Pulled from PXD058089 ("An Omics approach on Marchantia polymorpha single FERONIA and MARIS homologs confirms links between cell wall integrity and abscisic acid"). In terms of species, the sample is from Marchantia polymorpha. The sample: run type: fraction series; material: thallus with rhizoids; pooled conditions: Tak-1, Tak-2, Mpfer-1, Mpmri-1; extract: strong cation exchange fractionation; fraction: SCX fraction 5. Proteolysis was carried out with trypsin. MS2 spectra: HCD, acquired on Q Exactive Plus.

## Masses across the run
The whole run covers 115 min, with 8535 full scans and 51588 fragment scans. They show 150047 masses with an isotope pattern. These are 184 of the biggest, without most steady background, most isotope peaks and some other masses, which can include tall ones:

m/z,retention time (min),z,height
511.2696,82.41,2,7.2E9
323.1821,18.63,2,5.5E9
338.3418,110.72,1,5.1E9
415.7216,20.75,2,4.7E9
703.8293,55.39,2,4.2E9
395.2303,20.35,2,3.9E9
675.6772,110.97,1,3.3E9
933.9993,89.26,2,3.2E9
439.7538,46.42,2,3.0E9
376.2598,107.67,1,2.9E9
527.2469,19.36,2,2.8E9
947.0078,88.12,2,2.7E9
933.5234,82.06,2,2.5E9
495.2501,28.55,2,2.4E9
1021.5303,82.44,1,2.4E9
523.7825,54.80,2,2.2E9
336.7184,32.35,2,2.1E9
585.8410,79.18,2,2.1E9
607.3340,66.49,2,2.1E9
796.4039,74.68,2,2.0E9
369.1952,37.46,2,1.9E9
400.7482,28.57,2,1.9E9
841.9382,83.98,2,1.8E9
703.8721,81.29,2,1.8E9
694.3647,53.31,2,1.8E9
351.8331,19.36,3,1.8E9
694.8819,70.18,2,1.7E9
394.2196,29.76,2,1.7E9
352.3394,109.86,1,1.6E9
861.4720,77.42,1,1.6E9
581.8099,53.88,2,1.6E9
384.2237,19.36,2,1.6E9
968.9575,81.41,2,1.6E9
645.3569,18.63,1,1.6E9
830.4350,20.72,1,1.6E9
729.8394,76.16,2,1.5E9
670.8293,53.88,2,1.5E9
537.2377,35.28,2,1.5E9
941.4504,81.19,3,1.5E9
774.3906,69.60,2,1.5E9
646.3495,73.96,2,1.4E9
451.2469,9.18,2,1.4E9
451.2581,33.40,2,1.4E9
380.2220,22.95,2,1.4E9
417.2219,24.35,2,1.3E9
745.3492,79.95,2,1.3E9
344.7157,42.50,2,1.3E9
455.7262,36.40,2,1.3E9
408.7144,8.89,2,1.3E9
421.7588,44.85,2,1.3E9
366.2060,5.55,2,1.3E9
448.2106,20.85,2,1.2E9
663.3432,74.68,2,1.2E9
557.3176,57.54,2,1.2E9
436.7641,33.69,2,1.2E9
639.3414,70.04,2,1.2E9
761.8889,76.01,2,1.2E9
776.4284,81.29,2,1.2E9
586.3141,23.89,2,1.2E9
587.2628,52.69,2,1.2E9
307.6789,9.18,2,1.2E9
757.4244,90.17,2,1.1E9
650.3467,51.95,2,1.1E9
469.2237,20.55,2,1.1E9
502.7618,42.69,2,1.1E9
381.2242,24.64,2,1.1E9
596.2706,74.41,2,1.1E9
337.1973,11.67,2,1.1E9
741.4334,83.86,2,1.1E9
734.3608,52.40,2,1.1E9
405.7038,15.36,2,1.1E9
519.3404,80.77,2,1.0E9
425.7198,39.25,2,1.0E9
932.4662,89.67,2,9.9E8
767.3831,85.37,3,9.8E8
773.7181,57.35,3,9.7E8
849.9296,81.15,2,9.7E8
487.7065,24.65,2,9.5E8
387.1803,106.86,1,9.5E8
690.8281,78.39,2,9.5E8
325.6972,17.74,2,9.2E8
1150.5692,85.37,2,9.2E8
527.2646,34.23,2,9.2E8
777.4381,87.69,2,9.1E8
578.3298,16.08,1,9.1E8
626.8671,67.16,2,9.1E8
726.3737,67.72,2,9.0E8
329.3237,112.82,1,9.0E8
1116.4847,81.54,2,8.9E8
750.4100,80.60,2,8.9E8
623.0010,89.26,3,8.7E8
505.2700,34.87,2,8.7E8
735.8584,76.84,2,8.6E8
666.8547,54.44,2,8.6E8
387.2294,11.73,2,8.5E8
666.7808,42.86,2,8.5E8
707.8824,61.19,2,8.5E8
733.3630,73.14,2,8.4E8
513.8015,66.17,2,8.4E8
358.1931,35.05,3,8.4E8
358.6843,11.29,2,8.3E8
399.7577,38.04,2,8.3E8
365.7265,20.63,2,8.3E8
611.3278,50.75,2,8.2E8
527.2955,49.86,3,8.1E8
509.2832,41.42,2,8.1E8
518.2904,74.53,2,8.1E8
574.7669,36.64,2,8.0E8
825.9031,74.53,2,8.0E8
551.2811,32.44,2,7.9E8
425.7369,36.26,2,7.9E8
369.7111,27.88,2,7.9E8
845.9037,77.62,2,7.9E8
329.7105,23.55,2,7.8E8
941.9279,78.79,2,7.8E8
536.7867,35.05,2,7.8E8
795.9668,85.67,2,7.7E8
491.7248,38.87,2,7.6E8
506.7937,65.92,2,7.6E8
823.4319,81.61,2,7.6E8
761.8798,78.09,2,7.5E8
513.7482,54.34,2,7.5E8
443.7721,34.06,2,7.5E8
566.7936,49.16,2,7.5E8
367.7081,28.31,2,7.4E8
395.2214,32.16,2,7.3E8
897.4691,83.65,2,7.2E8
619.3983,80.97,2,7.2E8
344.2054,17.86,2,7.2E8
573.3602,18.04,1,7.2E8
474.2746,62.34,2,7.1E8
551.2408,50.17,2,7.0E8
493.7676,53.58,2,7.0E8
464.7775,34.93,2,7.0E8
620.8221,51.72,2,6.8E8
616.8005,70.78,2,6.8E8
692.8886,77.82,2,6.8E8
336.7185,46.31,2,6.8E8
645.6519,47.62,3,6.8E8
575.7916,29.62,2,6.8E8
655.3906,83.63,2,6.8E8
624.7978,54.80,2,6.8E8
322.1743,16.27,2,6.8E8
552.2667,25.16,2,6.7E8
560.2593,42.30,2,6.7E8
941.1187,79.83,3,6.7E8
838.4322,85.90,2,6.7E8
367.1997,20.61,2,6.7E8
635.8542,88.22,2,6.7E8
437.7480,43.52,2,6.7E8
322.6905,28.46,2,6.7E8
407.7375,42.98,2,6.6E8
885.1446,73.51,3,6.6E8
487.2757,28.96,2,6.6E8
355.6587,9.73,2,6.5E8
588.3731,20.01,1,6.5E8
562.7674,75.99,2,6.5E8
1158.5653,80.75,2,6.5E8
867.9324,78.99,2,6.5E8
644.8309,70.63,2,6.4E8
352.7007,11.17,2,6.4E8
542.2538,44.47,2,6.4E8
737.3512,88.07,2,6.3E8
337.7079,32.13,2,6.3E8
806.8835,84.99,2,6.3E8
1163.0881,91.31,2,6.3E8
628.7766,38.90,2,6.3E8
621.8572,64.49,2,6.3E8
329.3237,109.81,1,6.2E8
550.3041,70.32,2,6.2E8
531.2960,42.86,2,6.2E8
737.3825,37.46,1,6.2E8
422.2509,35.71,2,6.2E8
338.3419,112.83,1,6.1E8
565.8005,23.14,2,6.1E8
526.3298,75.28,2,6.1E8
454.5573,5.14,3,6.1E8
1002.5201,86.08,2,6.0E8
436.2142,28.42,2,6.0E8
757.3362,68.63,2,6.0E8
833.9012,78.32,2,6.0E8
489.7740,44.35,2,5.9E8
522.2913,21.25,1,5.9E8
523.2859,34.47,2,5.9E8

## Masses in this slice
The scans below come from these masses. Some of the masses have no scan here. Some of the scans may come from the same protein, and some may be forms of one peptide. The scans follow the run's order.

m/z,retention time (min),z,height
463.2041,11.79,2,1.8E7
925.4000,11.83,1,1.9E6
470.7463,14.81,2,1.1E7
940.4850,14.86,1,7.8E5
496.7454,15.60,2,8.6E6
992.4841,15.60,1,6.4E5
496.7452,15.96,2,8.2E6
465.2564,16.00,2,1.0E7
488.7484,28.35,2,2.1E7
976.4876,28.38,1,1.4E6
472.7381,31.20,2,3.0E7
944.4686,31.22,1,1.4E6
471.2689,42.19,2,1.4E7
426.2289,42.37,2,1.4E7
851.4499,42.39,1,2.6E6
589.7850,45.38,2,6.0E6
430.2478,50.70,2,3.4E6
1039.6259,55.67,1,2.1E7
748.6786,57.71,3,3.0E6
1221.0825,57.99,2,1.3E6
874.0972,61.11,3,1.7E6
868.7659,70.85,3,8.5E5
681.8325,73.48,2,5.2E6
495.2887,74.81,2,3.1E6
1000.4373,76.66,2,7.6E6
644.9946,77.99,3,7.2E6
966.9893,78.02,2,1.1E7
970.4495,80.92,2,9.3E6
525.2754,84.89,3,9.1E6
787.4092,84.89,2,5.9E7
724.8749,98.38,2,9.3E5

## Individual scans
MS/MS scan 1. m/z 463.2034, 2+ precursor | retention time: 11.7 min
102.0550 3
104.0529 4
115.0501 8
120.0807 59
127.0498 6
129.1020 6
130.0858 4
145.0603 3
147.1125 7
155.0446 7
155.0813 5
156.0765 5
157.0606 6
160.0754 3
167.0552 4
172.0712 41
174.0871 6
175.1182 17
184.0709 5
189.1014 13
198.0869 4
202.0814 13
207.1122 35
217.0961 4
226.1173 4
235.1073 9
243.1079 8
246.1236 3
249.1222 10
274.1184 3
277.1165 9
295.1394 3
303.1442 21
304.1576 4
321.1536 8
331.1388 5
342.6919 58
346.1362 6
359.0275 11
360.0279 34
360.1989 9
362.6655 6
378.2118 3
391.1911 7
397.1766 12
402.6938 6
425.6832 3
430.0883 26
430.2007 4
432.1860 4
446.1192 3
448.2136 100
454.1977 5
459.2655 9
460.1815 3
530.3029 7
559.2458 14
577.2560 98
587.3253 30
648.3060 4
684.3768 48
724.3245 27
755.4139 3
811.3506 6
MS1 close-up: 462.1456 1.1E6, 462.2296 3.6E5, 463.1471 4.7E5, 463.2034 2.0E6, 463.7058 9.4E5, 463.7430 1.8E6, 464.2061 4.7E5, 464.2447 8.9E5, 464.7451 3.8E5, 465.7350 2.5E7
Peaks accounted for: imm E (102.0550), b2 (115.0501), imm F (120.0807), int(GS-H2O) (127.0498), int(GS) (145.0603), a3 (174.0871), y1 (175.1182), b3-H2O (184.0709), b3 (202.0814), int(SF-CO) (207.1122), int(SF-H2O) (217.0961), int(SF) (235.1073), int(FE-CO) (249.1222), int(FE) (277.1165), y2 (304.1576), b4-H2O (331.1388), y6^2+ (362.6655), y3 (391.1911), y7-H2O^2+ (397.1766), y8-H2O^2+ (425.6832), y4-H2O (430.2007), y4 (448.2136), precursor-H2O^2+ (454.1977), b5-H2O (460.1815), y5-H2O (559.2458), y5 (577.2560), y6 (724.3245), y7 (811.3506)
Interpretation: GGSFEGSER
ID confidence: confident, 99%
Next best: nothing close
Source protein: peptidylprolyl isomerase (AXG93_2899s1200, A0A176VCR8)

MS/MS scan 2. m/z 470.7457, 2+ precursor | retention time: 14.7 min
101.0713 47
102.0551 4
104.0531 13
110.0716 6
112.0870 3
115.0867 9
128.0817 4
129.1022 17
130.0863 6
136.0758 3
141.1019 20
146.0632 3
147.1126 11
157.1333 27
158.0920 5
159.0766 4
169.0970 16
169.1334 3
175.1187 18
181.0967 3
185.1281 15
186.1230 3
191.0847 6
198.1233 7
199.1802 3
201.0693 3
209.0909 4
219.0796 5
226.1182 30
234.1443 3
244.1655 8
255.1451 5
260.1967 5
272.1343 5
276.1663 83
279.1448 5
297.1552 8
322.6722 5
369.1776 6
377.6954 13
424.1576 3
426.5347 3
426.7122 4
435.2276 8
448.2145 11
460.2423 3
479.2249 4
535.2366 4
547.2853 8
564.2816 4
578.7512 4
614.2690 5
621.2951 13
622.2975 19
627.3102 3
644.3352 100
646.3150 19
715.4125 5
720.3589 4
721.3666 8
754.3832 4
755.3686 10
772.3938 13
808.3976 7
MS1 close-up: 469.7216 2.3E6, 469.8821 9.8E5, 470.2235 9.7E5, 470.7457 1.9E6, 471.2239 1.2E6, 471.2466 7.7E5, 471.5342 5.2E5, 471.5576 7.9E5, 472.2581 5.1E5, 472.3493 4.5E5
Peaks accounted for: imm Q (101.0713), imm R-NH3 (112.0870), a2 (141.1019), y1-NH3 (158.0920), b2 (169.0970), y1 (175.1187), int(PQ-CO) (198.1233), int(PQ) (226.1182), y2 (276.1663), b3-H2O (279.1448), b3 (297.1552), y6^2+ (322.6722), int(PVGD) (369.1776), y7-H2O^2+ (377.6954), y8-NH3^2+ (426.7122), y8^2+ (435.2276), y4 (448.2145), y5 (547.2853), y6-NH3 (627.3102), y6 (644.3352), y7-H2O (754.3832), y7-NH3 (755.3686), y7 (772.3938)
Interpretation: APQPVGDTR
ID confidence: confident, 99%
Next best: nothing close
Source protein: CTLH domain-containing protein (AXG93_392s1340, A0A176WRY7)

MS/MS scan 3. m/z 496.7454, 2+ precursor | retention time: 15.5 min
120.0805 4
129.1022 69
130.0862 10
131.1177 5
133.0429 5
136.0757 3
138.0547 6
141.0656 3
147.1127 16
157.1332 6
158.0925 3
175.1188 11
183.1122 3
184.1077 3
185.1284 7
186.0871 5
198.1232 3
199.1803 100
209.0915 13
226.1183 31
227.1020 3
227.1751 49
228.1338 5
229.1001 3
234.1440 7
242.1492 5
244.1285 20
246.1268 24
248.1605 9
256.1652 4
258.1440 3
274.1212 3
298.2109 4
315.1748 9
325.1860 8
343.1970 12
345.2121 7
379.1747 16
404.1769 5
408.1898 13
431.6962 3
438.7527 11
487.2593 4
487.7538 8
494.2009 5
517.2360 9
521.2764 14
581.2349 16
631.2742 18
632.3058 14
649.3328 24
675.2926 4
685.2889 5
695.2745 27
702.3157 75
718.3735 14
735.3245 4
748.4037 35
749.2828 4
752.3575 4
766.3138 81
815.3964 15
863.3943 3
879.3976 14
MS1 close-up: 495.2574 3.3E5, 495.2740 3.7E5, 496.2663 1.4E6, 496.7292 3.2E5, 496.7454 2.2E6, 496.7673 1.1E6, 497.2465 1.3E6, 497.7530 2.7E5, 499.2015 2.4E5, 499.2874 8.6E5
Peaks accounted for: y1-NH3 (158.0925), y1 (175.1188), a2 (199.1803), b2 (227.1751), b3 (298.2109), y3-CH4SO (315.1748), y3 (379.1747), y4 (494.2009), y5-CH4SO (517.2360), y5 (581.2349), y6-CH4SO (631.2742), y6 (695.2745), y7-CH4SO (702.3157), y7-NH3 (749.2828), y7 (766.3138), y8-CH4SO (815.3964), y8 (879.3976)
Interpretation: ILANSDGM[Oxidation]R
ID confidence: confident, 99%
Next best: nothing close
Source protein: CTLH domain-containing protein (AXG93_392s1340, A0A176WRY7)

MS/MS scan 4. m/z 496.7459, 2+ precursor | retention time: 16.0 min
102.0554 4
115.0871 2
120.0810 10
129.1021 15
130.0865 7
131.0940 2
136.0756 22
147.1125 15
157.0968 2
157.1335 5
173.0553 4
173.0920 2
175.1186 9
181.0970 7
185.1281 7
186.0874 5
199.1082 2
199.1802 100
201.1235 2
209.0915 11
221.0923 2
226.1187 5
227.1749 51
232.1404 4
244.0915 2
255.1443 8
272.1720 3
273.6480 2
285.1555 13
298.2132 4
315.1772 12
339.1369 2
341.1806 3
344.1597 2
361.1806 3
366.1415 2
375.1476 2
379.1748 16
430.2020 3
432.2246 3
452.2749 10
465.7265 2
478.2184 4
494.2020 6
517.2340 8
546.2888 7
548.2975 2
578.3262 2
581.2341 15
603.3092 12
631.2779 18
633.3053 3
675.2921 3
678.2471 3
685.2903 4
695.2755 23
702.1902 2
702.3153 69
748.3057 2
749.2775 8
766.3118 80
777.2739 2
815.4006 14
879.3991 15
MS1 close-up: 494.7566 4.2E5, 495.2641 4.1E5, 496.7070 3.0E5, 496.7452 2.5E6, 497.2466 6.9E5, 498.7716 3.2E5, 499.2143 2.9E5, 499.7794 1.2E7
Same precursor as scan 3. The peaks in common include that scan's b3, y1, y3, y4, y5, y6, y7 and y8.
Peaks accounted for: int(LA-CO) (157.1335), int(DG) (173.0553), y1 (175.1186), int(LA) (185.1281), int(AN) (186.0874), a2 (199.1802), b2 (227.1749), b3 (298.2132), y3-CH4SO (315.1772), y6-H2O^2+ (339.1369), y7-NH3^2+ (375.1476), y3 (379.1748), y4-CH4SO (430.2020), y4 (494.2020), y5-CH4SO (517.2340), y5 (581.2341), y6-CH4SO (631.2779), y6-NH3 (678.2471), y6 (695.2755), y7-CH4SO (702.3153), y7-H2O (748.3057), y7 (766.3118), y8-CH4SO (815.4006), y8 (879.3991)
Interpretation: ILANSDGM[Oxidation]R
ID confidence: confident, 99%
Next best: nothing close
Source protein: CTLH domain-containing protein (AXG93_392s1340, A0A176WRY7)

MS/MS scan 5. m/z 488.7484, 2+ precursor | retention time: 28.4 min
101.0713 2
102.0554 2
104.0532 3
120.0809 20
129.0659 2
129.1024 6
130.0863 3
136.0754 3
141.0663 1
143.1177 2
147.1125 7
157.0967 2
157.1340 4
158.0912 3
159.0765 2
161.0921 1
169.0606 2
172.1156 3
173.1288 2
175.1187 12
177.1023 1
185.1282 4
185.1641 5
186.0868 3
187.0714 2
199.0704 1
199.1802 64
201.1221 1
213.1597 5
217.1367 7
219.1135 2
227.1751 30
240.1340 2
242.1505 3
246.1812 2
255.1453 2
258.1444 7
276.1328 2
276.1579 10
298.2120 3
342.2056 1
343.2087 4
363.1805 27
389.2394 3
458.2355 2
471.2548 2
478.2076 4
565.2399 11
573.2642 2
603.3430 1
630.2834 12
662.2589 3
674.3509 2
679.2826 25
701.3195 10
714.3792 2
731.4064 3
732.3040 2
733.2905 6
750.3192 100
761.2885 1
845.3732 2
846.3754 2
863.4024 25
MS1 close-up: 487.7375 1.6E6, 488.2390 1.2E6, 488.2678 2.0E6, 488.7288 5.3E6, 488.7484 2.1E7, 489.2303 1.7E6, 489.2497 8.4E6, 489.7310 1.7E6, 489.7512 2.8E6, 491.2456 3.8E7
Relative to scan 3, the neutral mass is about 15.99 Da lighter. Shared peaks include that scan's b2, b3 and y1. Moved by the same mass: that scan's y3 to 363.1805, y4 to 478.2076, y5 to 565.2399, y6 to 679.2826, y7 to 750.3192.
Peaks accounted for: imm M (104.0532), int(LA-CO) (157.1340), y1-NH3 (158.0912), y1 (175.1187), int(LA) (185.1282), int(AN) (186.0868), a2 (199.1802), b2 (227.1751), b3 (298.2120), y3 (363.1805), y4 (478.2076), y5 (565.2399), y6-NH3 (662.2589), y6 (679.2826), y7-H2O (732.3040), y7-NH3 (733.2905), y7 (750.3192), y8-NH3 (846.3754), y8 (863.4024)
Interpretation: ILANSDGMR
ID confidence: confident, 99%
Next best: nothing close
Source protein: CTLH domain-containing protein (AXG93_392s1340, A0A176WRY7)

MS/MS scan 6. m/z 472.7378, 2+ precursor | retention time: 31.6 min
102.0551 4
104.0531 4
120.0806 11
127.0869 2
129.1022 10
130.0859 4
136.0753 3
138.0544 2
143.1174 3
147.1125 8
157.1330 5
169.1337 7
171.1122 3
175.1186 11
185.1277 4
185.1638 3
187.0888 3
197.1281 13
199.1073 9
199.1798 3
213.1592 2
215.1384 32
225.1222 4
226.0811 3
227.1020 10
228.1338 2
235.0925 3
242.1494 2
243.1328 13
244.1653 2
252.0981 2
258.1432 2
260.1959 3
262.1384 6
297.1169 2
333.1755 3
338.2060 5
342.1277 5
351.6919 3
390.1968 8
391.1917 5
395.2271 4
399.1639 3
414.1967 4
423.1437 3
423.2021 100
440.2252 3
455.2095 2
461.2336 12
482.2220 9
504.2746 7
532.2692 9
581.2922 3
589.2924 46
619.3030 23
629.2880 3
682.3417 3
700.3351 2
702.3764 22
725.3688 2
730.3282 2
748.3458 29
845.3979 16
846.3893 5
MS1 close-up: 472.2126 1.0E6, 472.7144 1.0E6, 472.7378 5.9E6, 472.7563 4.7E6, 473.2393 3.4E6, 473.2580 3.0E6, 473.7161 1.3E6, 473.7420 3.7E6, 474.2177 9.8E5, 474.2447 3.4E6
Peaks accounted for: imm E (102.0551), a2 (169.1337), y1 (175.1186), b2 (197.1281), int(PE-CO) (199.1073), int(LT) (215.1384), int(PE) (227.1020), int(PED) (342.1277), y3 (391.1917), y7-H2O^2+ (414.1967), y7^2+ (423.2021), int(PEDL) (455.2095), y4 (504.2746), y5 (619.3030), y6-H2O (730.3282), y6 (748.3458), y7 (845.3979)
Interpretation: VPEDLTDR
ID confidence: confident, 99%
Next best: nothing close
Source protein: CTLH domain-containing protein (AXG93_392s1340, A0A176WRY7)

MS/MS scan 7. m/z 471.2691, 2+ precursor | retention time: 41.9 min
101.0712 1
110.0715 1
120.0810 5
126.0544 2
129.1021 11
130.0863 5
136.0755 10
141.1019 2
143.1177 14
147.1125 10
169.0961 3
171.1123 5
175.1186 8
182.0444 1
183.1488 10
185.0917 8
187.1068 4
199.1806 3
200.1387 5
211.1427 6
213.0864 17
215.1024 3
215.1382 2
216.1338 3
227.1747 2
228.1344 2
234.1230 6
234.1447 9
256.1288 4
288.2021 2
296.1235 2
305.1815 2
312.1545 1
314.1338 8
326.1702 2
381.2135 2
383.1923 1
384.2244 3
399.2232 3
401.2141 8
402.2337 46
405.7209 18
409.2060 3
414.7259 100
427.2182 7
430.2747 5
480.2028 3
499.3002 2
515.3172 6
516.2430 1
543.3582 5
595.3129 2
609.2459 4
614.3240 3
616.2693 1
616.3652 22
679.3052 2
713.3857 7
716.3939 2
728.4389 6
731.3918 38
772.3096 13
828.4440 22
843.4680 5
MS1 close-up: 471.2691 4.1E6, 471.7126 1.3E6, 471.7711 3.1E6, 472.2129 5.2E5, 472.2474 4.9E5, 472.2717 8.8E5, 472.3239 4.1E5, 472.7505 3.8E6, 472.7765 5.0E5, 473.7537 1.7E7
Peaks accounted for: y1-H2O (129.1021), y1-NH3 (130.0863), int(PA-CO) (141.1019), y1 (147.1125), int(PA) (169.0961), a2 (183.1488), int(PD-CO) (185.0917), b2 (211.1427), int(PD) (213.0864), int(TL) (215.1382), y2-H2O (216.1338), y2 (234.1447), int(PAS) (256.1288), int(PDT-H2O) (296.1235), y3 (305.1815), int(PDT) (314.1338), b3 (326.1702), y4-H2O (384.2244), a4 (399.2232), y4 (402.2337), y8-H2O^2+ (405.7209), b4-H2O (409.2060), y8^2+ (414.7259), b4 (427.2182), y5 (515.3172), y6 (616.3652), y7-H2O (713.3857), y7 (731.3918), y8 (828.4440)
Interpretation: LPDTLPASK
ID confidence: confident, 99%
Next best: nothing close
Source protein: CTLH domain-containing protein (AXG93_392s1340, A0A176WRY7)

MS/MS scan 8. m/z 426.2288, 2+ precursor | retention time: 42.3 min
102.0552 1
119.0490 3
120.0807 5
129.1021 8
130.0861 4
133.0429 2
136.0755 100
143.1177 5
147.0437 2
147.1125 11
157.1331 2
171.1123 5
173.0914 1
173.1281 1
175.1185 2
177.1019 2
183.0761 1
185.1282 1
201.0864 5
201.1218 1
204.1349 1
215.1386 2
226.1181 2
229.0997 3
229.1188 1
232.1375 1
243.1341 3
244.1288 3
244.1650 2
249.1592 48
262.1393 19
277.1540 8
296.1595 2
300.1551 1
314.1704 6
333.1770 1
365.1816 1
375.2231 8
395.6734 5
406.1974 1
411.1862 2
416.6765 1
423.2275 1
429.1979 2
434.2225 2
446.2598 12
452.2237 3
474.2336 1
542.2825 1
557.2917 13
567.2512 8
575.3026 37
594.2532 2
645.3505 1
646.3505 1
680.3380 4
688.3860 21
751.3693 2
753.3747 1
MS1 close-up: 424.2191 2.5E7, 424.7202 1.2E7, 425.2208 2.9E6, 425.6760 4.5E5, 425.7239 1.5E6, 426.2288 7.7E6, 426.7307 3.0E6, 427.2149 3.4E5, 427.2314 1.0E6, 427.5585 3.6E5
Peaks accounted for: imm E (102.0552), y1-H2O (129.1021), y1-NH3 (130.0861), imm Y (136.0755), y1 (147.1125), int(AL-CO) (157.1331), int(EA-CO) (173.0914), int(EA-H2O) (183.0761), int(AL) (185.1282), int(EA) (201.0864), int(LD-CO) (201.1218), int(LE-CO) (215.1386), int(LD) (229.1188), int(LE) (243.1341), y2-H2O (244.1288), a2 (249.1592), y2 (262.1393), b2 (277.1540), int(LEA-H2O) (296.1595), int(ALD) (300.1551), int(LEA) (314.1704), y3 (375.2231), b3 (406.1974), int(EALD) (429.1979), y4 (446.2598), y5-H2O (557.2917), y5 (575.3026), y6 (688.3860)
Interpretation: YLEALDK
ID confidence: confident, 99%
Next best: nothing close
Source protein: CTLH domain-containing protein (AXG93_392s1340, A0A176WRY7)

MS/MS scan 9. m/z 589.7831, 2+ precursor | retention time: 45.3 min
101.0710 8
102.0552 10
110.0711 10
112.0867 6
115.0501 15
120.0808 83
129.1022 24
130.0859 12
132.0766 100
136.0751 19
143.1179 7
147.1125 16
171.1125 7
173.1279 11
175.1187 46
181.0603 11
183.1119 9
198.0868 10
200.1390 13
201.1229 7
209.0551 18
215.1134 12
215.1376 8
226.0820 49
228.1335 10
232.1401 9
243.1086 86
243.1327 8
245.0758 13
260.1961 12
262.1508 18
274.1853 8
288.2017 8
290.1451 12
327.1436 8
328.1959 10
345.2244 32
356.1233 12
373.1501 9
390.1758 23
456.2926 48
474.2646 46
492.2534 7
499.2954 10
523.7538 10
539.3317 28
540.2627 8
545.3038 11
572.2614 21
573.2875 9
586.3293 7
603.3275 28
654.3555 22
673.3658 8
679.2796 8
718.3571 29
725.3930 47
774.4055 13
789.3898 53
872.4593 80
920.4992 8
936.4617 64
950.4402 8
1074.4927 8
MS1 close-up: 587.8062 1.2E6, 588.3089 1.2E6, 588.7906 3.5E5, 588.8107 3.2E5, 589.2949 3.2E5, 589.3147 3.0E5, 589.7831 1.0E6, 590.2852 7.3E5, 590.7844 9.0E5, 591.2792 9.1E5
Peaks accounted for: imm Q (101.0710), imm R-NH3 (112.0867), imm F (120.0808), y1 (175.1187), a2 (215.1134), b2-NH3 (226.0820), b2 (243.1086), y2 (288.2017), b3-NH3 (373.1501), b3 (390.1758), y4 (456.2926), y9-H2O^2+ (523.7538), y5-CH4SO (539.3317), y5 (603.3275), y6-CH4SO (654.3555), y6 (718.3571), y7-CH4SO (725.3930), y7 (789.3898), y8-CH4SO (872.4593), y8 (936.4617)
Interpretation: NQFADM[Oxidation]PALR
ID confidence: confident, 99%
Next best: nothing close
Source protein: peptidylprolyl isomerase (AXG93_2899s1200, A0A176VCR8)

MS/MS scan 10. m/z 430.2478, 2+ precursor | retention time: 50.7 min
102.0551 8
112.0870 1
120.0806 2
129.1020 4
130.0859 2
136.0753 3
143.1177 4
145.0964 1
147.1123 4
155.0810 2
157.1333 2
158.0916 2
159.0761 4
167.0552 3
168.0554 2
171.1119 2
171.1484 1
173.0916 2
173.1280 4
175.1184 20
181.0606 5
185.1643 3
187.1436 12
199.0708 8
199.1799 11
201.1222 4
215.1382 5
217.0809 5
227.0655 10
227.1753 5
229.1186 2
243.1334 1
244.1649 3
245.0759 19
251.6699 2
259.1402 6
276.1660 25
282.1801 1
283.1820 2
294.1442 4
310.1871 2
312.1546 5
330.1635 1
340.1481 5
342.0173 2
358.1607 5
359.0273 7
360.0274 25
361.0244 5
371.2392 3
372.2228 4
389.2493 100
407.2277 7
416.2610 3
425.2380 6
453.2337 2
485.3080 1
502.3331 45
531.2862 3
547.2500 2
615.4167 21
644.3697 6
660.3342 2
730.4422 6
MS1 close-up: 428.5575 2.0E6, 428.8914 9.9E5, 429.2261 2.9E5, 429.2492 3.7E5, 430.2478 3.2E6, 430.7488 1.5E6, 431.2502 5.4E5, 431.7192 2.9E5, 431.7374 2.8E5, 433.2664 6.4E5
Peaks accounted for: a1 (102.0551), imm R-NH3 (112.0870), y1-NH3 (158.0916), y1 (175.1184), int(LT-CO) (187.1436), int(LI-CO) (199.1799), int(DL-CO) (201.1222), int(LT) (215.1382), a2 (217.0809), b2-H2O (227.0655), int(LI) (227.1753), int(DL) (229.1186), b2 (245.0759), y4^2+ (251.6699), y2-NH3 (259.1402), y2 (276.1660), a3 (330.1635), b3-H2O (340.1481), b3 (358.1607), y3-H2O (371.2392), y3-NH3 (372.2228), y3 (389.2493), b4-H2O (453.2337), y4-NH3 (485.3080), y4 (502.3331), y5 (615.4167), y6 (730.4422)
Interpretation: EDLILTR
ID confidence: confident, 99%
Next best: nothing close
Source protein: DUF676 domain-containing protein (AXG93_4689s1620, A0A176WML4)

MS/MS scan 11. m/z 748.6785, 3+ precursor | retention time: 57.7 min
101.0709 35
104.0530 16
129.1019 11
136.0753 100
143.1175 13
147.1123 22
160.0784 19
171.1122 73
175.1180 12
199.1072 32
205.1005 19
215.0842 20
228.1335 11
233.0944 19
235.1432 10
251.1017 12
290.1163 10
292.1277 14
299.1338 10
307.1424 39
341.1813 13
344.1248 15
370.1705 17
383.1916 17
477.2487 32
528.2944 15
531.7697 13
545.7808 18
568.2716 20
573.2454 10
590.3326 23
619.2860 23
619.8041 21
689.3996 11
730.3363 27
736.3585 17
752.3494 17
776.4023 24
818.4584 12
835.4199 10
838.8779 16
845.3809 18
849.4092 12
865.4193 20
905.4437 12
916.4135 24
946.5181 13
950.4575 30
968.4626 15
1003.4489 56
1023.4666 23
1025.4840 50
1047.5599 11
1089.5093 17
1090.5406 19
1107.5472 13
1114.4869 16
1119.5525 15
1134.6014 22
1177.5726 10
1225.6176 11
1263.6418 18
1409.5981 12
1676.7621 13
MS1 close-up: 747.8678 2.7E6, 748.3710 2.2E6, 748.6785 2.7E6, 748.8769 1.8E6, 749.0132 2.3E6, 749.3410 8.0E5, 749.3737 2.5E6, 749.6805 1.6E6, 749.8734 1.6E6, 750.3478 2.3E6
Peaks accounted for: imm Q (101.0709), imm M (104.0530), y1-H2O (129.1019), imm Y (136.0753), y1 (147.1123), a2 (171.1122), b2 (199.1072), int(YQ) (292.1277), int(PSN) (299.1338), int(PSNA) (370.1705), b4 (383.1916), y4 (528.2944), b6 (568.2716), b8 (736.3585), y15^2+ (838.8779), y7 (845.3809), y8 (916.4135), b10 (950.4575), y9 (1003.4489), y19^2+ (1023.4666), y10-NH3 (1114.4869), y12 (1409.5981), y15 (1676.7621)
Interpretation: TPPSNAPAVDYQSADSDHLMK
ID confidence: confident, 99%
Next best: nothing close
Source protein: CTLH domain-containing protein (AXG93_392s1340, A0A176WRY7)

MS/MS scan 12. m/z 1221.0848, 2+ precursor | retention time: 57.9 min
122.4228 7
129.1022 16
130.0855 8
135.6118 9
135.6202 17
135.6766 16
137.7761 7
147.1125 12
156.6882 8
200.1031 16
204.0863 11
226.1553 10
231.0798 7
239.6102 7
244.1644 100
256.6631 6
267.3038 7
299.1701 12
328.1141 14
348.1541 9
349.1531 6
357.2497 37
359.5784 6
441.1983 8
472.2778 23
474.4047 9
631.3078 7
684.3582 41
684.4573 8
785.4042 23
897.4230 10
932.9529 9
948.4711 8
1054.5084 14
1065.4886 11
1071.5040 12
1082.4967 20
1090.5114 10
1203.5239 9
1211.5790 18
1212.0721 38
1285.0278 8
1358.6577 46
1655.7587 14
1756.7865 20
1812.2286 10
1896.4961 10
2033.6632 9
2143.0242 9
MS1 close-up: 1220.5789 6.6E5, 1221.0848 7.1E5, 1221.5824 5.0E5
Peaks accounted for: y1-H2O (129.1022), y1-NH3 (130.0855), y1 (147.1125), b2 (200.1031), y2-H2O (226.1553), y2 (244.1644), b3 (299.1701), int(PDD) (328.1141), int(YNA) (349.1531), y3 (357.2497), int(PDDL) (441.1983), y4 (472.2778), y11^2+ (631.3078), y6 (684.3582), y7 (785.4042), y17^2+ (897.4230), y18^2+ (932.9529), y8 (948.4711), a11 (1054.5084), b11-NH3 (1065.4886), y20^2+ (1071.5040), b11 (1082.4967), precursor-H2O^2+ (1211.5790), precursor-NH3^2+ (1212.0721), y12 (1358.6577), b16 (1655.7587), b17 (1756.7865)
Interpretation: AQVYNAGGPSHPQNAYTPDDLPK as its M+1 isotope
ID confidence: confident, 99%
Next best: nothing close
Source protein: CTLH domain-containing protein (AXG93_392s1340, A0A176WRY7)

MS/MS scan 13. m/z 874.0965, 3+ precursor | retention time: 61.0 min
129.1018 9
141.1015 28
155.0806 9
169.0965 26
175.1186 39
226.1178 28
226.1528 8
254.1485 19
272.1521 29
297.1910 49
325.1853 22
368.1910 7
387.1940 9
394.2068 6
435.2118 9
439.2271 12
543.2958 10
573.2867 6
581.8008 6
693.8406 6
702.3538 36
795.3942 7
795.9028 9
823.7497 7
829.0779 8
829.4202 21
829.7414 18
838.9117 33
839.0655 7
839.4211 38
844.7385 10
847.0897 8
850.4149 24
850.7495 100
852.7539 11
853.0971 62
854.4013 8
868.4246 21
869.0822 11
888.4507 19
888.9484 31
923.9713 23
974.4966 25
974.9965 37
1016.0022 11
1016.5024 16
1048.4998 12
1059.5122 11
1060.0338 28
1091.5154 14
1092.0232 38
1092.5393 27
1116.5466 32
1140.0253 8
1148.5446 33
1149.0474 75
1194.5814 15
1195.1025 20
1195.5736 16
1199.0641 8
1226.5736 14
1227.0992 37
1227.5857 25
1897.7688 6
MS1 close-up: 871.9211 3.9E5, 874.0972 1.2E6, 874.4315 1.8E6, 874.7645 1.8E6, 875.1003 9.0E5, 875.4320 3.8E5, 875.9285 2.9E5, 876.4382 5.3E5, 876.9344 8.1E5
Peaks accounted for: a2 (141.1015), b2 (169.0965), y1 (175.1186), b3 (226.1178), int(PGV) (254.1485), y4^2+ (272.1521), a4 (297.1910), b4 (325.1853), int(PGVN) (368.1910), y3 (387.1940), y8^2+ (435.2118), b5 (439.2271), y4 (543.2958), y11-NH3^2+ (573.2867), y11^2+ (581.8008), y14-NH3^2+ (693.8406), y14^2+ (702.3538), y16^2+ (795.3942), y16^2+ M+1 (795.9028), y17^2+ (838.9117), y17^2+ M+1 (839.4211), y26^3+ (850.4149), precursor-NH3^3+ (868.4246), y18^2+ (888.4507), y18^2+ M+1 (888.9484), y19^2+ (923.9713), y20^2+ (974.4966), y20^2+ M+1 (974.9965), y10-NH3 (1048.4998), y22^2+ (1091.5154), y23-CH4SO^2+ (1116.5466), y23-NH3^2+ (1140.0253), y23^2+ (1148.5446), y23^2+ M+1 (1149.0474), y25^2+ (1226.5736)
Interpretation: APGVNSM[Oxidation]TAVSSVPSGPPVGGPDRPDR
ID confidence: confident, 99%
Next best: nothing close
Source protein: CTLH domain-containing protein (AXG93_392s1340, A0A176WRY7)

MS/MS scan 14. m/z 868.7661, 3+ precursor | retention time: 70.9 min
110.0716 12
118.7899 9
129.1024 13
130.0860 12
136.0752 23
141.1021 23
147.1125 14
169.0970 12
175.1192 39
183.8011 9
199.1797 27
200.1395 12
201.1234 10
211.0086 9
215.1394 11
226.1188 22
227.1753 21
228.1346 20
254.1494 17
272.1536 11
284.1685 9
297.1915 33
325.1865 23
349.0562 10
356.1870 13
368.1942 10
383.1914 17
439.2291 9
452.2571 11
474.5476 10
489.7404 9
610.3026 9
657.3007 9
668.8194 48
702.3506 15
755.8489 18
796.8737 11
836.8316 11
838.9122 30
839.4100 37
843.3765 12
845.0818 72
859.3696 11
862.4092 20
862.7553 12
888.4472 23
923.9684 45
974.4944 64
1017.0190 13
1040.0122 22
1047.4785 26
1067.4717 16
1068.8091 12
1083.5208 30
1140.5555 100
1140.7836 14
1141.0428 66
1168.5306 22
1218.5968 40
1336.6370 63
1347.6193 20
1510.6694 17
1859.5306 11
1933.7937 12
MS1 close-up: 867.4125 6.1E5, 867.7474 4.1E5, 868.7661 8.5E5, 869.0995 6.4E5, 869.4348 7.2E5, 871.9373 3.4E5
Against scan 13, this peptide measures about 15.99 Da lighter. Recurring here: that scan's b5, y1, y4^2+, y14^2+, y17^2+, y18^2+, y19^2+ and y20^2+. Shifted by that mass, divided by the ion's charge: that scan's y22^2+ to 1083.5208, y23^2+ to 1140.5555, y25^2+ to 1218.5968, y26^3+ to 845.0818.
Peaks accounted for: a2 (141.1021), b2 (169.0970), y1 (175.1192), b3 (226.1188), int(PGV) (254.1494), y4^2+ (272.1536), a4 (297.1915), b4 (325.1865), int(PGVN) (368.1942), b5 (439.2291), y12^2+ (610.3026), b7 (657.3007), y14^2+ (702.3506), y17^2+ (838.9122), y17^2+ M+1 (839.4100), y26^3+ (845.0818), precursor-H2O^3+ (862.7553), y18^2+ (888.4472), y19^2+ (923.9684), y20^2+ (974.4944), y21^2+ (1040.0122), y22^2+ (1083.5208), y23^2+ (1140.5555), y25^2+ (1218.5968)
Interpretation: APGVNSMTAVSSVPSGPPVGGPDRPDR
ID confidence: confident, 99%
Next best: nothing close
Source protein: CTLH domain-containing protein (AXG93_392s1340, A0A176WRY7)

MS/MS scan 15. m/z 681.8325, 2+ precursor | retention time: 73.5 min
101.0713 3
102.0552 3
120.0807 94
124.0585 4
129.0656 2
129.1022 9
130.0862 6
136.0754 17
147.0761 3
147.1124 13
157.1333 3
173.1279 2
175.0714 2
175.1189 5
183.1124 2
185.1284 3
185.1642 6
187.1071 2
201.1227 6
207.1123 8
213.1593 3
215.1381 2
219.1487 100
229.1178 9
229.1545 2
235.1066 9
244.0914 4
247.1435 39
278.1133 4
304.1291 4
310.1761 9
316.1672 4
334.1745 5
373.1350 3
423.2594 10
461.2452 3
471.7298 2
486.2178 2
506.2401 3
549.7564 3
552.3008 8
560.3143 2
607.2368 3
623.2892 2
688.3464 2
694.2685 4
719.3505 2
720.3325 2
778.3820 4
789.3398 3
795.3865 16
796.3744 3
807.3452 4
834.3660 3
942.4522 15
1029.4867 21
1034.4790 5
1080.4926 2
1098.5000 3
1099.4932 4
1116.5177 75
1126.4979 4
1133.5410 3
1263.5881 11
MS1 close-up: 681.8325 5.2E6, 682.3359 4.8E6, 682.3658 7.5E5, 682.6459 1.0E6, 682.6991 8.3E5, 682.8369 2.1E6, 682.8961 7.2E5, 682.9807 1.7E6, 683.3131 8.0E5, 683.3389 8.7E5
Peaks accounted for: imm E (102.0552), imm F (120.0807), y1-H2O (129.1022), y1-NH3 (130.0862), imm Y (136.0754), int(SS-CO) (147.0761), y1 (147.1124), int(SS) (175.0714), int(FS-CO) (207.1123), a2 (219.1487), int(FS) (235.1066), int(NE) (244.0914), b2 (247.1435), y2 (310.1761), b3-H2O (316.1672), b3 (334.1745), int(NEE) (373.1350), y3 (423.2594), y7^2+ (471.7298), int(NEEL) (486.2178), y8-H2O^2+ (506.2401), y9-H2O^2+ (549.7564), y4 (552.3008), y10-H2O^2+ (623.2892), y6 (795.3865), y7 (942.4522), y8 (1029.4867), y9-H2O (1098.5000), y9-NH3 (1099.4932), y9 (1116.5177), y10 (1263.5881)
Interpretation: VFSSFNEELYK
ID confidence: confident, 99%
Next best: nothing close
Source protein: CTLH domain-containing protein (AXG93_392s1340, A0A176WRY7)

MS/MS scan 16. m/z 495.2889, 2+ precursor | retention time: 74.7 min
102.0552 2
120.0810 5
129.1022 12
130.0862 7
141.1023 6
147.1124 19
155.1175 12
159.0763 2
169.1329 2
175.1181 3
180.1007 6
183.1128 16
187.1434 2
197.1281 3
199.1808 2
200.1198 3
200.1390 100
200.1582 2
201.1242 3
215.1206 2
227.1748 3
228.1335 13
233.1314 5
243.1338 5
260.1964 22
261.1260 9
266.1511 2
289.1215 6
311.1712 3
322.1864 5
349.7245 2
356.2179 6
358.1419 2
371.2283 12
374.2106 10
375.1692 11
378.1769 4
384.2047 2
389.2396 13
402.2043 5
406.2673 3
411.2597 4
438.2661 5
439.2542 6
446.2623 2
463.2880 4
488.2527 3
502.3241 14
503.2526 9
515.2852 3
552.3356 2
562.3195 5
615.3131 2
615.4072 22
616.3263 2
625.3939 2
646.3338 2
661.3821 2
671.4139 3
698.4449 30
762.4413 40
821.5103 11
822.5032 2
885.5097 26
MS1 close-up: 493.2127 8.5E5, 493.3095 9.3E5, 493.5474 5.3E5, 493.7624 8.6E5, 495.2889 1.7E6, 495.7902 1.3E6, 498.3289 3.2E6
Peaks accounted for: imm E (102.0552), y1-H2O (129.1022), y1-NH3 (130.0862), y1 (147.1124), int(LI-CO) (199.1808), a2 (200.1390), int(LI) (227.1748), b2 (228.1335), int(IM[Oxidation]-CO) (233.1314), int(IE) (243.1338), y2 (260.1964), int(IM[Oxidation]) (261.1260), b3-CH4SO (311.1712), int(LIE) (356.2179), b3-NH3 (358.1419), y3-H2O (371.2283), int(IM[Oxidation]L) (374.2106), b3 (375.1692), y3 (389.2396), y7-CH4SO^2+ (406.2673), y7^2+ (438.2661), precursor-CH4SO^2+ (463.2880), b4 (488.2527), y4 (502.3241), int(M[Oxidation]LIE) (503.2526), y5 (615.4072), y6-CH4SO (698.4449), y6 (762.4413)
Interpretation: NIM[Oxidation]LIELK
ID confidence: confident, 99%
Next best: nothing close
Source protein: CTLH domain-containing protein (AXG93_392s1340, A0A176WRY7)

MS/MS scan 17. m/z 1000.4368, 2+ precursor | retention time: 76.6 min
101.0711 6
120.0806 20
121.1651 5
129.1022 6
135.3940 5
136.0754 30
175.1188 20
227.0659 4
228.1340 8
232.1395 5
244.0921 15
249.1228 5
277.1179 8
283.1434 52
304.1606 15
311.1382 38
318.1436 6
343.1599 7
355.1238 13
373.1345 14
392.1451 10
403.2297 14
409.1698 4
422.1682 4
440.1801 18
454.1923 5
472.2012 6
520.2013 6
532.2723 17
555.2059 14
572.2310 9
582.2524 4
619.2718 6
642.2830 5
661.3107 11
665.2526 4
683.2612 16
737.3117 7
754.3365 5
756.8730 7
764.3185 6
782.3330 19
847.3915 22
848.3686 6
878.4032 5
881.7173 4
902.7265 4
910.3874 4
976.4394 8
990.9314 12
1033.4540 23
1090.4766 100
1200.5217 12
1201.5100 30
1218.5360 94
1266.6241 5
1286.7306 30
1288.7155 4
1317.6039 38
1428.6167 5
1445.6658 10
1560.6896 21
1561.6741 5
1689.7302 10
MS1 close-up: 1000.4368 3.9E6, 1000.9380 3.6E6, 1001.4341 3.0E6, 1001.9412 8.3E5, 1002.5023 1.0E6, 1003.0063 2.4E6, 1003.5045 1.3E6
Peaks accounted for: imm Q (101.0711), imm F (120.0806), imm Y (136.0754), y1 (175.1188), int(QV) (228.1340), int(DQ) (244.0921), int(FE-CO) (249.1228), int(FE) (277.1179), a2 (283.1434), y2 (304.1606), b2 (311.1382), int(DQV) (343.1599), int(EDQ-H2O) (355.1238), int(EDQ) (373.1345), int(FED) (392.1451), y3 (403.2297), b3-H2O (422.1682), b3 (440.1801), int(EDQV) (472.2012), int(FEDQ) (520.2013), y4 (532.2723), b4 (555.2059), y5 (661.3107), b5-H2O (665.2526), b5 (683.2612), a6 (754.3365), b6-H2O (764.3185), b6 (782.3330), y6 (847.3915), b7 (910.3874), y7 (976.4394), y8 (1033.4540), y9 (1090.4766), y10-H2O (1200.5217), y10-NH3 (1201.5100), y10 (1218.5360), y11 (1317.6039), y12 (1445.6658), y13 (1560.6896), y14 (1689.7302)
Interpretation: YFEDQVQGGEWEEVER
ID confidence: confident, 99%
Next best: nothing close
Source protein: CTLH domain-containing protein (AXG93_392s1340, A0A176WRY7)

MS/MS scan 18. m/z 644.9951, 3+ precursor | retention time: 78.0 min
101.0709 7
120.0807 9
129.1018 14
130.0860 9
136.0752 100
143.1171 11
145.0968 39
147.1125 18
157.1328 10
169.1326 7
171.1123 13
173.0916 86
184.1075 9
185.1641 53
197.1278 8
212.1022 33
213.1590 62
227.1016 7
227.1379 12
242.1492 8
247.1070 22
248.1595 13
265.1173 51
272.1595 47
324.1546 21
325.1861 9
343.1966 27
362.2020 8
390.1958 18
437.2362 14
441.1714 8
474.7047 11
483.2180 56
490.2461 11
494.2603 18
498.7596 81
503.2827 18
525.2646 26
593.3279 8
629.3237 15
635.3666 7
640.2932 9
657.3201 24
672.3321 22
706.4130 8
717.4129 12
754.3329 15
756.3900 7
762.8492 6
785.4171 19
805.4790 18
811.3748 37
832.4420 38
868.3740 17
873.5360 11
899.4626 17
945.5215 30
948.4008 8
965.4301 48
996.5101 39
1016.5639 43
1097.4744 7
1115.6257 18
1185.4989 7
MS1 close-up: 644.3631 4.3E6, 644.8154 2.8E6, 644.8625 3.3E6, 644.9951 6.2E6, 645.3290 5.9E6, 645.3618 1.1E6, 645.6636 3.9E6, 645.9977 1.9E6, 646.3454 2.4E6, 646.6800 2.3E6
Peaks accounted for: y1-H2O (129.1018), y1-NH3 (130.0860), imm Y (136.0752), int(LG-CO) (143.1171), y1 (147.1125), int(VP-CO) (169.1326), int(LG) (171.1123), y3-NH3^2+ (173.0916), int(PN-CO) (184.1075), a2 (185.1641), int(VP) (197.1278), int(PN) (212.1022), b2 (213.1590), int(PE) (227.1016), y2 (248.1595), int(PPE) (324.1546), y3 (362.2020), int(PPEL) (437.2362), int(PNND) (441.1714), y8-NH3^2+ (474.7047), y8^2+ (483.2180), int(PPELG) (494.2603), y4 (525.2646), y5 (640.2932), int(PPELGY) (657.3201), y6 (754.3329), y13^2+ (762.8492), b8 (805.4790), y14^2+ (811.3748), y7 (868.3740), y8-NH3 (948.4008), y8 (965.4301)
Interpretation: VIVPPELGYPNNDYNTK
ID confidence: confident, 99%
Next best: nothing close
Source protein: peptidylprolyl isomerase (AXG93_2899s1200, A0A176VCR8)

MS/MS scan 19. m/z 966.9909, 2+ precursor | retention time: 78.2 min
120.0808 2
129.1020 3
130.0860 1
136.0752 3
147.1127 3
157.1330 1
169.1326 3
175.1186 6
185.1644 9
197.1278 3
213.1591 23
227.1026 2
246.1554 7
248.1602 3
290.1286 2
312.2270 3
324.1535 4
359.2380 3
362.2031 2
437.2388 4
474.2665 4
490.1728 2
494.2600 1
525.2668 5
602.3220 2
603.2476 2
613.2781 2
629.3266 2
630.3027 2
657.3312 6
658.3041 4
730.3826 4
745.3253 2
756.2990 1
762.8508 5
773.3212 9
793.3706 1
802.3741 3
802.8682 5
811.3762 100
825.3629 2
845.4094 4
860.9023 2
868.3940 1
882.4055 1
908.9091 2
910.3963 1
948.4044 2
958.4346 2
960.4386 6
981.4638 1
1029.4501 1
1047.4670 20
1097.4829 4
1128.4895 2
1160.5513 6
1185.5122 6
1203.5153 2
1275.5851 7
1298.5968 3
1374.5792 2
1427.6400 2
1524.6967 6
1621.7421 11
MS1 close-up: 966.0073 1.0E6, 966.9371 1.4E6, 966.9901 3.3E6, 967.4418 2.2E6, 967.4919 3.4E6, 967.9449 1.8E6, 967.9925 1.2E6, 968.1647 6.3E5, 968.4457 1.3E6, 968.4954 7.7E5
The same neutral mass as scan 18, at another charge and at about the same time. Shared peaks include scan 18's b2, y1, y2, y3, y4, y13^2+ and y14^2+.
Peaks accounted for: y1-H2O (129.1020), y1-NH3 (130.0860), imm Y (136.0752), y1 (147.1127), int(VP-CO) (169.1326), a2 (185.1644), int(VP) (197.1278), b2 (213.1591), int(PE) (227.1026), y2 (248.1602), b3 (312.2270), int(PPE) (324.1535), y3 (362.2031), int(PPEL) (437.2388), int(PPELG) (494.2600), y4 (525.2668), y13^2+ (762.8508), y14-H2O^2+ (802.3741), y14-NH3^2+ (802.8682), y14^2+ (811.3762), y15^2+ (860.9023), y8-NH3 (948.4044), y9 (1128.4895), y10 (1185.5122), y11 (1298.5968), y12 (1427.6400), y13 (1524.6967), y14 (1621.7421)
Interpretation: VIVPPELGYPNNDYNTK
ID confidence: confident, 99%
Next best: nothing close
Source protein: peptidylprolyl isomerase (AXG93_2899s1200, A0A176VCR8)

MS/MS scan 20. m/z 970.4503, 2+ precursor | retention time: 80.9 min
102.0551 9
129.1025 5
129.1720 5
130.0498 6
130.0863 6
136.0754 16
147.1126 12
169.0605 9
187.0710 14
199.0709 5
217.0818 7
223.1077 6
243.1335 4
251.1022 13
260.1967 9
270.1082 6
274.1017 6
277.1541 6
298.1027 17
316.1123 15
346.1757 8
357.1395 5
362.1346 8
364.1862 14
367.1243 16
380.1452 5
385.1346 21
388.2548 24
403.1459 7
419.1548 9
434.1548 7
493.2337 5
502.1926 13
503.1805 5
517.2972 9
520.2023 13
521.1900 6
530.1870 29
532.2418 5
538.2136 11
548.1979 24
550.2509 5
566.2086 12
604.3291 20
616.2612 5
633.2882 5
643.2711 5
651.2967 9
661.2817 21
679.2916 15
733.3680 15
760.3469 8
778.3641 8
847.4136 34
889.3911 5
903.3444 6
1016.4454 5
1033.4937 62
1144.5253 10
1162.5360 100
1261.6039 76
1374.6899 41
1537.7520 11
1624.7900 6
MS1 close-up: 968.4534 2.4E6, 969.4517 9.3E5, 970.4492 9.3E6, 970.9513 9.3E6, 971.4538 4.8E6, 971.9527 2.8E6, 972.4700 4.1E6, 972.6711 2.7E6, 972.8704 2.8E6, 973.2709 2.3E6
Peaks accounted for: a1 (102.0551), y1-H2O (129.1025), y1-NH3 (130.0863), imm Y (136.0754), y1 (147.1126), b2-H2O (169.0605), b2 (187.0710), int(ES-H2O) (199.0709), int(ES) (217.0818), int(SY-CO) (223.1077), int(SY) (251.1022), y2 (260.1967), int(GES) (274.1017), int(YL) (277.1541), b3-H2O (298.1027), b3 (316.1123), int(SYL-H2O) (346.1757), int(ESY-H2O) (362.1346), int(SYL) (364.1862), int(ESY) (380.1452), b4-H2O (385.1346), y4 (388.2548), b4 (403.1459), y5 (517.2972), a5 (538.2136), b5-H2O (548.1979), b5 (566.2086), y6 (604.3291), a6 (651.2967), b6-H2O (661.2817), b6 (679.2916), y7 (733.3680), b7-H2O (760.3469), b7 (778.3641), y8 (847.4136), b8-H2O (889.3911), y9 (1033.4937), y10-H2O (1144.5253), y10 (1162.5360), y11 (1261.6039), y12 (1374.6899), y13 (1537.7520), y14 (1624.7900)
Interpretation: EGESYLVEWNESEGAIK
ID confidence: confident, 99%
Next best: nothing close
Source protein: CTLH domain-containing protein (AXG93_392s1340, A0A176WRY7)

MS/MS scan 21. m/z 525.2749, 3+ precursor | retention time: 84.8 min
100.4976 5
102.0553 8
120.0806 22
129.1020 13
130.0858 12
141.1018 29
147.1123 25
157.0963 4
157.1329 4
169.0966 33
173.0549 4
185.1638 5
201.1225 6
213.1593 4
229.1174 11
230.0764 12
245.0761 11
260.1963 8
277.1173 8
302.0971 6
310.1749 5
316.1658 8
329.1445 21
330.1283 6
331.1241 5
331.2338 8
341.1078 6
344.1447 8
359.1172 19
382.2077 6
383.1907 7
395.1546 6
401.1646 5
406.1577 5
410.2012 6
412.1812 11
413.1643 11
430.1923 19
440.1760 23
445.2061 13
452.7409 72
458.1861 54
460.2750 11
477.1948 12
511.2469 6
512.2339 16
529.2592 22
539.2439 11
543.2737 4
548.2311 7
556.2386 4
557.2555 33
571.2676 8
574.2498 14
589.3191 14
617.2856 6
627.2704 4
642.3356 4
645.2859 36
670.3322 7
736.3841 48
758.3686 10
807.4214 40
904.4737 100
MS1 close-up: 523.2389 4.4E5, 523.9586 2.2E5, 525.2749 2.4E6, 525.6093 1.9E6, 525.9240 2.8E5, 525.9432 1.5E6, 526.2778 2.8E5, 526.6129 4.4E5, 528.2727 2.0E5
Peaks accounted for: imm E (102.0553), imm F (120.0806), a2 (129.1020), y1-NH3 (130.0858), int(PA-CO) (141.1018), y1 (147.1123), b2 (157.0963), int(PA) (169.0966), int(GD) (173.0549), int(VI-CO) (185.1638), int(EV-CO) (201.1225), int(VI) (213.1593), int(EV) (229.1174), int(GGD) (230.0764), int(DE) (245.0761), y2 (260.1963), int(FE) (277.1173), int(GDE) (302.0971), int(PAF) (316.1658), b4 (329.1445), int(EEA) (330.1283), y3 (331.2338), int(DEV) (344.1447), int(GGDE) (359.1172), int(GDEV) (401.1646), int(FEE) (406.1577), a5 (430.1923), b5-H2O (440.1760), int(PAFE) (445.2061), y8^2+ (452.7409), b5 (458.1861), y4 (460.2750), int(AFEE) (477.1948), a6 (529.2592), b6-H2O (539.2439), b6 (557.2555), int(PAFEE) (574.2498), y5 (589.3191), int(PAFEEA) (645.2859), b7 (670.3322), y6 (736.3841), y7 (807.4214), y8 (904.4737)
Interpretation: VGGDEVIPAFEEAIK
ID confidence: confident, 99%
Next best: nothing close
Source protein: peptidylprolyl isomerase (AXG93_2899s1200, A0A176VCR8)

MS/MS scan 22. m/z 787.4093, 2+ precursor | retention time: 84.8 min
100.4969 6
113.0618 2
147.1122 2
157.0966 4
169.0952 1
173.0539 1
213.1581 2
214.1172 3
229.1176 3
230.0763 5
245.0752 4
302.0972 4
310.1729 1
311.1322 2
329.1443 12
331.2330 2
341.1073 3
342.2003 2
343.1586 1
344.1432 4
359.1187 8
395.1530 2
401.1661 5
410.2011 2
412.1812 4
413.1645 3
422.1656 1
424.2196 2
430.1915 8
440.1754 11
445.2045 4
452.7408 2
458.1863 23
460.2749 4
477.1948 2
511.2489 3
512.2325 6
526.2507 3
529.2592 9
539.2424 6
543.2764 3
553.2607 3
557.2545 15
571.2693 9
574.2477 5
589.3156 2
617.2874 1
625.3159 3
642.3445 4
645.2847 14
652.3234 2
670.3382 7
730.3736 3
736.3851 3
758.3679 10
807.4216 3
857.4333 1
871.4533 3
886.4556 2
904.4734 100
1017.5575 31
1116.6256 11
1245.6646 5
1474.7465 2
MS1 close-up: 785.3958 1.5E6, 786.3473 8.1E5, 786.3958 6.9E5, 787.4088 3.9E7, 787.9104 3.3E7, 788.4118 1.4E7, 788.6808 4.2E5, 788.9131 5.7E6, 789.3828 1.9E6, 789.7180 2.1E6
The same neutral mass as scan 21, in a different charge state and at about the same time. Shared peaks include that scan's y1, y3, y4, y5, y6, y7, y8 and y8^2+.
Peaks accounted for: y1 (147.1122), b2 (157.0966), int(PA) (169.0952), int(GD) (173.0539), int(VI) (213.1581), b3 (214.1172), int(EV) (229.1176), int(GGD) (230.0763), int(DE) (245.0752), int(GDE) (302.0972), b4-H2O (311.1322), b4 (329.1443), y3 (331.2330), int(EVI) (342.2003), int(DEV) (344.1432), int(GGDE) (359.1187), int(GDEV) (401.1661), a5 (430.1915), b5-H2O (440.1754), int(PAFE) (445.2045), y8^2+ (452.7408), b5 (458.1863), y4 (460.2749), int(AFEE) (477.1948), a6 (529.2592), b6-H2O (539.2424), b6 (557.2545), int(PAFEE) (574.2477), y5 (589.3156), a7 (642.3445), int(PAFEEA) (645.2847), b7-H2O (652.3234), b7 (670.3382), y6 (736.3851), y7 (807.4216), y8-H2O (886.4556), y8 (904.4734), y9 (1017.5575), y10 (1116.6256), y11 (1245.6646), y14 (1474.7465)
Interpretation: VGGDEVIPAFEEAIK
ID confidence: confident, 99%
Next best: nothing close
Source protein: peptidylprolyl isomerase (AXG93_2899s1200, A0A176VCR8)

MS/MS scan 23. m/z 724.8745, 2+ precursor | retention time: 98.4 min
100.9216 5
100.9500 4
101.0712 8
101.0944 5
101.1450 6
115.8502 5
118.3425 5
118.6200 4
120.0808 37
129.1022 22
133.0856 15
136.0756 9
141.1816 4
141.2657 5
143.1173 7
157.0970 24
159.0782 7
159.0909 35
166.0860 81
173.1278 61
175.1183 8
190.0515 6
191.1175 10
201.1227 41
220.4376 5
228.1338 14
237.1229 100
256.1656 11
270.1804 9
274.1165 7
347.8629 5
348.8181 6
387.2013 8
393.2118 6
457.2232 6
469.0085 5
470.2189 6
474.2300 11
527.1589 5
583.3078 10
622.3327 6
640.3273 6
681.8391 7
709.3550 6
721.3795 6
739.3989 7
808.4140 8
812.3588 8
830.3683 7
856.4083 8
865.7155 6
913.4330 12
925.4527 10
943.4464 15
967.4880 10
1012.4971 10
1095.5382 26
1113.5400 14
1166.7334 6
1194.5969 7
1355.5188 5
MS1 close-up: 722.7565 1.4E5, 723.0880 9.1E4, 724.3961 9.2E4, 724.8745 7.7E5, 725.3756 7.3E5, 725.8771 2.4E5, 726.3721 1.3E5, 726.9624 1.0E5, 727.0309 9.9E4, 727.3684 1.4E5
Peaks accounted for: imm F (120.0808), int(GV-CO) (129.1022), int(GV) (157.0970), imm W (159.0909), y1 (166.0860), a2 (173.1278), b2 (201.1227), int(GVA) (228.1338), y2 (237.1229), int(LGV) (270.1804), int(WS) (274.1165), b3 (387.2013), y4 (393.2118), b4 (474.2300), int(PDGSLL) (583.3078), b8-H2O (812.3588), b8 (830.3683), b9 (943.4464), b11-H2O (1095.5382), b11 (1113.5400), b12-H2O (1194.5969)
Interpretation: TVWSPDGSLLGVAF
ID confidence: confident, 99%
Next best: nothing close
Source protein: CTLH domain-containing protein (AXG93_392s1340, A0A176WRY7)

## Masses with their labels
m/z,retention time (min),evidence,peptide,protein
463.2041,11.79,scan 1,GGSFEGSER,peptidylprolyl isomerase (A0A176VCR8)
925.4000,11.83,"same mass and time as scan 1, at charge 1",GGSFEGSER,peptidylprolyl isomerase (A0A176VCR8)
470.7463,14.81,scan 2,APQPVGDTR,CTLH domain-containing protein (A0A176WRY7)
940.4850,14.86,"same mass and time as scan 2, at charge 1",APQPVGDTR,CTLH domain-containing protein (A0A176WRY7)
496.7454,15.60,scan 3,ILANSDGM[Oxidation]R,CTLH domain-containing protein (A0A176WRY7)
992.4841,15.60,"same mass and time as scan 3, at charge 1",ILANSDGM[Oxidation]R,CTLH domain-containing protein (A0A176WRY7)
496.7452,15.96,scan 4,ILANSDGM[Oxidation]R,CTLH domain-containing protein (A0A176WRY7)
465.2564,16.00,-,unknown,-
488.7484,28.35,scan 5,ILANSDGMR,CTLH domain-containing protein (A0A176WRY7)
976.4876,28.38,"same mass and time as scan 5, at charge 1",ILANSDGMR,CTLH domain-containing protein (A0A176WRY7)
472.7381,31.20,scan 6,VPEDLTDR,CTLH domain-containing protein (A0A176WRY7)
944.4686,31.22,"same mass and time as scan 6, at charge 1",VPEDLTDR,CTLH domain-containing protein (A0A176WRY7)
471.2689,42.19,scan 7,LPDTLPASK,CTLH domain-containing protein (A0A176WRY7)
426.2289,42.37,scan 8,YLEALDK,CTLH domain-containing protein (A0A176WRY7)
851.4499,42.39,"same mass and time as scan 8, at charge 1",YLEALDK,CTLH domain-containing protein (A0A176WRY7)
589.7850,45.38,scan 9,NQFADM[Oxidation]PALR,peptidylprolyl isomerase (A0A176VCR8)
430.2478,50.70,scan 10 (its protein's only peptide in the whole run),EDLILTR,DUF676 domain-containing protein (A0A176WML4) (rests on one peptide)
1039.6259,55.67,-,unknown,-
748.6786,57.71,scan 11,TPPSNAPAVDYQSADSDHLMK,CTLH domain-containing protein (A0A176WRY7)
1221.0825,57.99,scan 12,AQVYNAGGPSHPQNAYTPDDLPK as its M+1 isotope,CTLH domain-containing protein (A0A176WRY7)
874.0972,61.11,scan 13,APGVNSM[Oxidation]TAVSSVPSGPPVGGPDRPDR,CTLH domain-containing protein (A0A176WRY7)
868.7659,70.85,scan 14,APGVNSMTAVSSVPSGPPVGGPDRPDR,CTLH domain-containing protein (A0A176WRY7)
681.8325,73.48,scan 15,VFSSFNEELYK,CTLH domain-containing protein (A0A176WRY7)
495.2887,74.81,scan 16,NIM[Oxidation]LIELK,CTLH domain-containing protein (A0A176WRY7)
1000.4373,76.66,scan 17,YFEDQVQGGEWEEVER,CTLH domain-containing protein (A0A176WRY7)
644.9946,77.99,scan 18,VIVPPELGYPNNDYNTK,peptidylprolyl isomerase (A0A176VCR8)
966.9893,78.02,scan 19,VIVPPELGYPNNDYNTK,peptidylprolyl isomerase (A0A176VCR8)
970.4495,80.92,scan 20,EGESYLVEWNESEGAIK,CTLH domain-containing protein (A0A176WRY7)
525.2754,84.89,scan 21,VGGDEVIPAFEEAIK,peptidylprolyl isomerase (A0A176VCR8)
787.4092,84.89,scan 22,VGGDEVIPAFEEAIK,peptidylprolyl isomerase (A0A176VCR8)
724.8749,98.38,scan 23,TVWSPDGSLLGVAF,CTLH domain-containing protein (A0A176WRY7)

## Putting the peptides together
- Scans 1, 9, 18, 19, 21 and 22: 4 peptides of peptidylprolyl isomerase (AXG93_2899s1200, A0A176VCR8). These scans cover residues 138-147, 211-219, 226-240 and 250-266 of its 306 residues.
- Scans 2, 3, 4, 5, 6, 7, 8, 11, 12, 13, 14, 15, 16, 17, 20 and 23: 13 peptides of CTLH domain-containing protein (AXG93_392s1340, A0A176WRY7). These scans cover residues 40-55, 81-87, 103-113, 141-148, 292-312, 326-348, 425-438, 575-591, 669-677, 701-727, 789-796, 816-824 and 1020-1028 of its 1184 residues.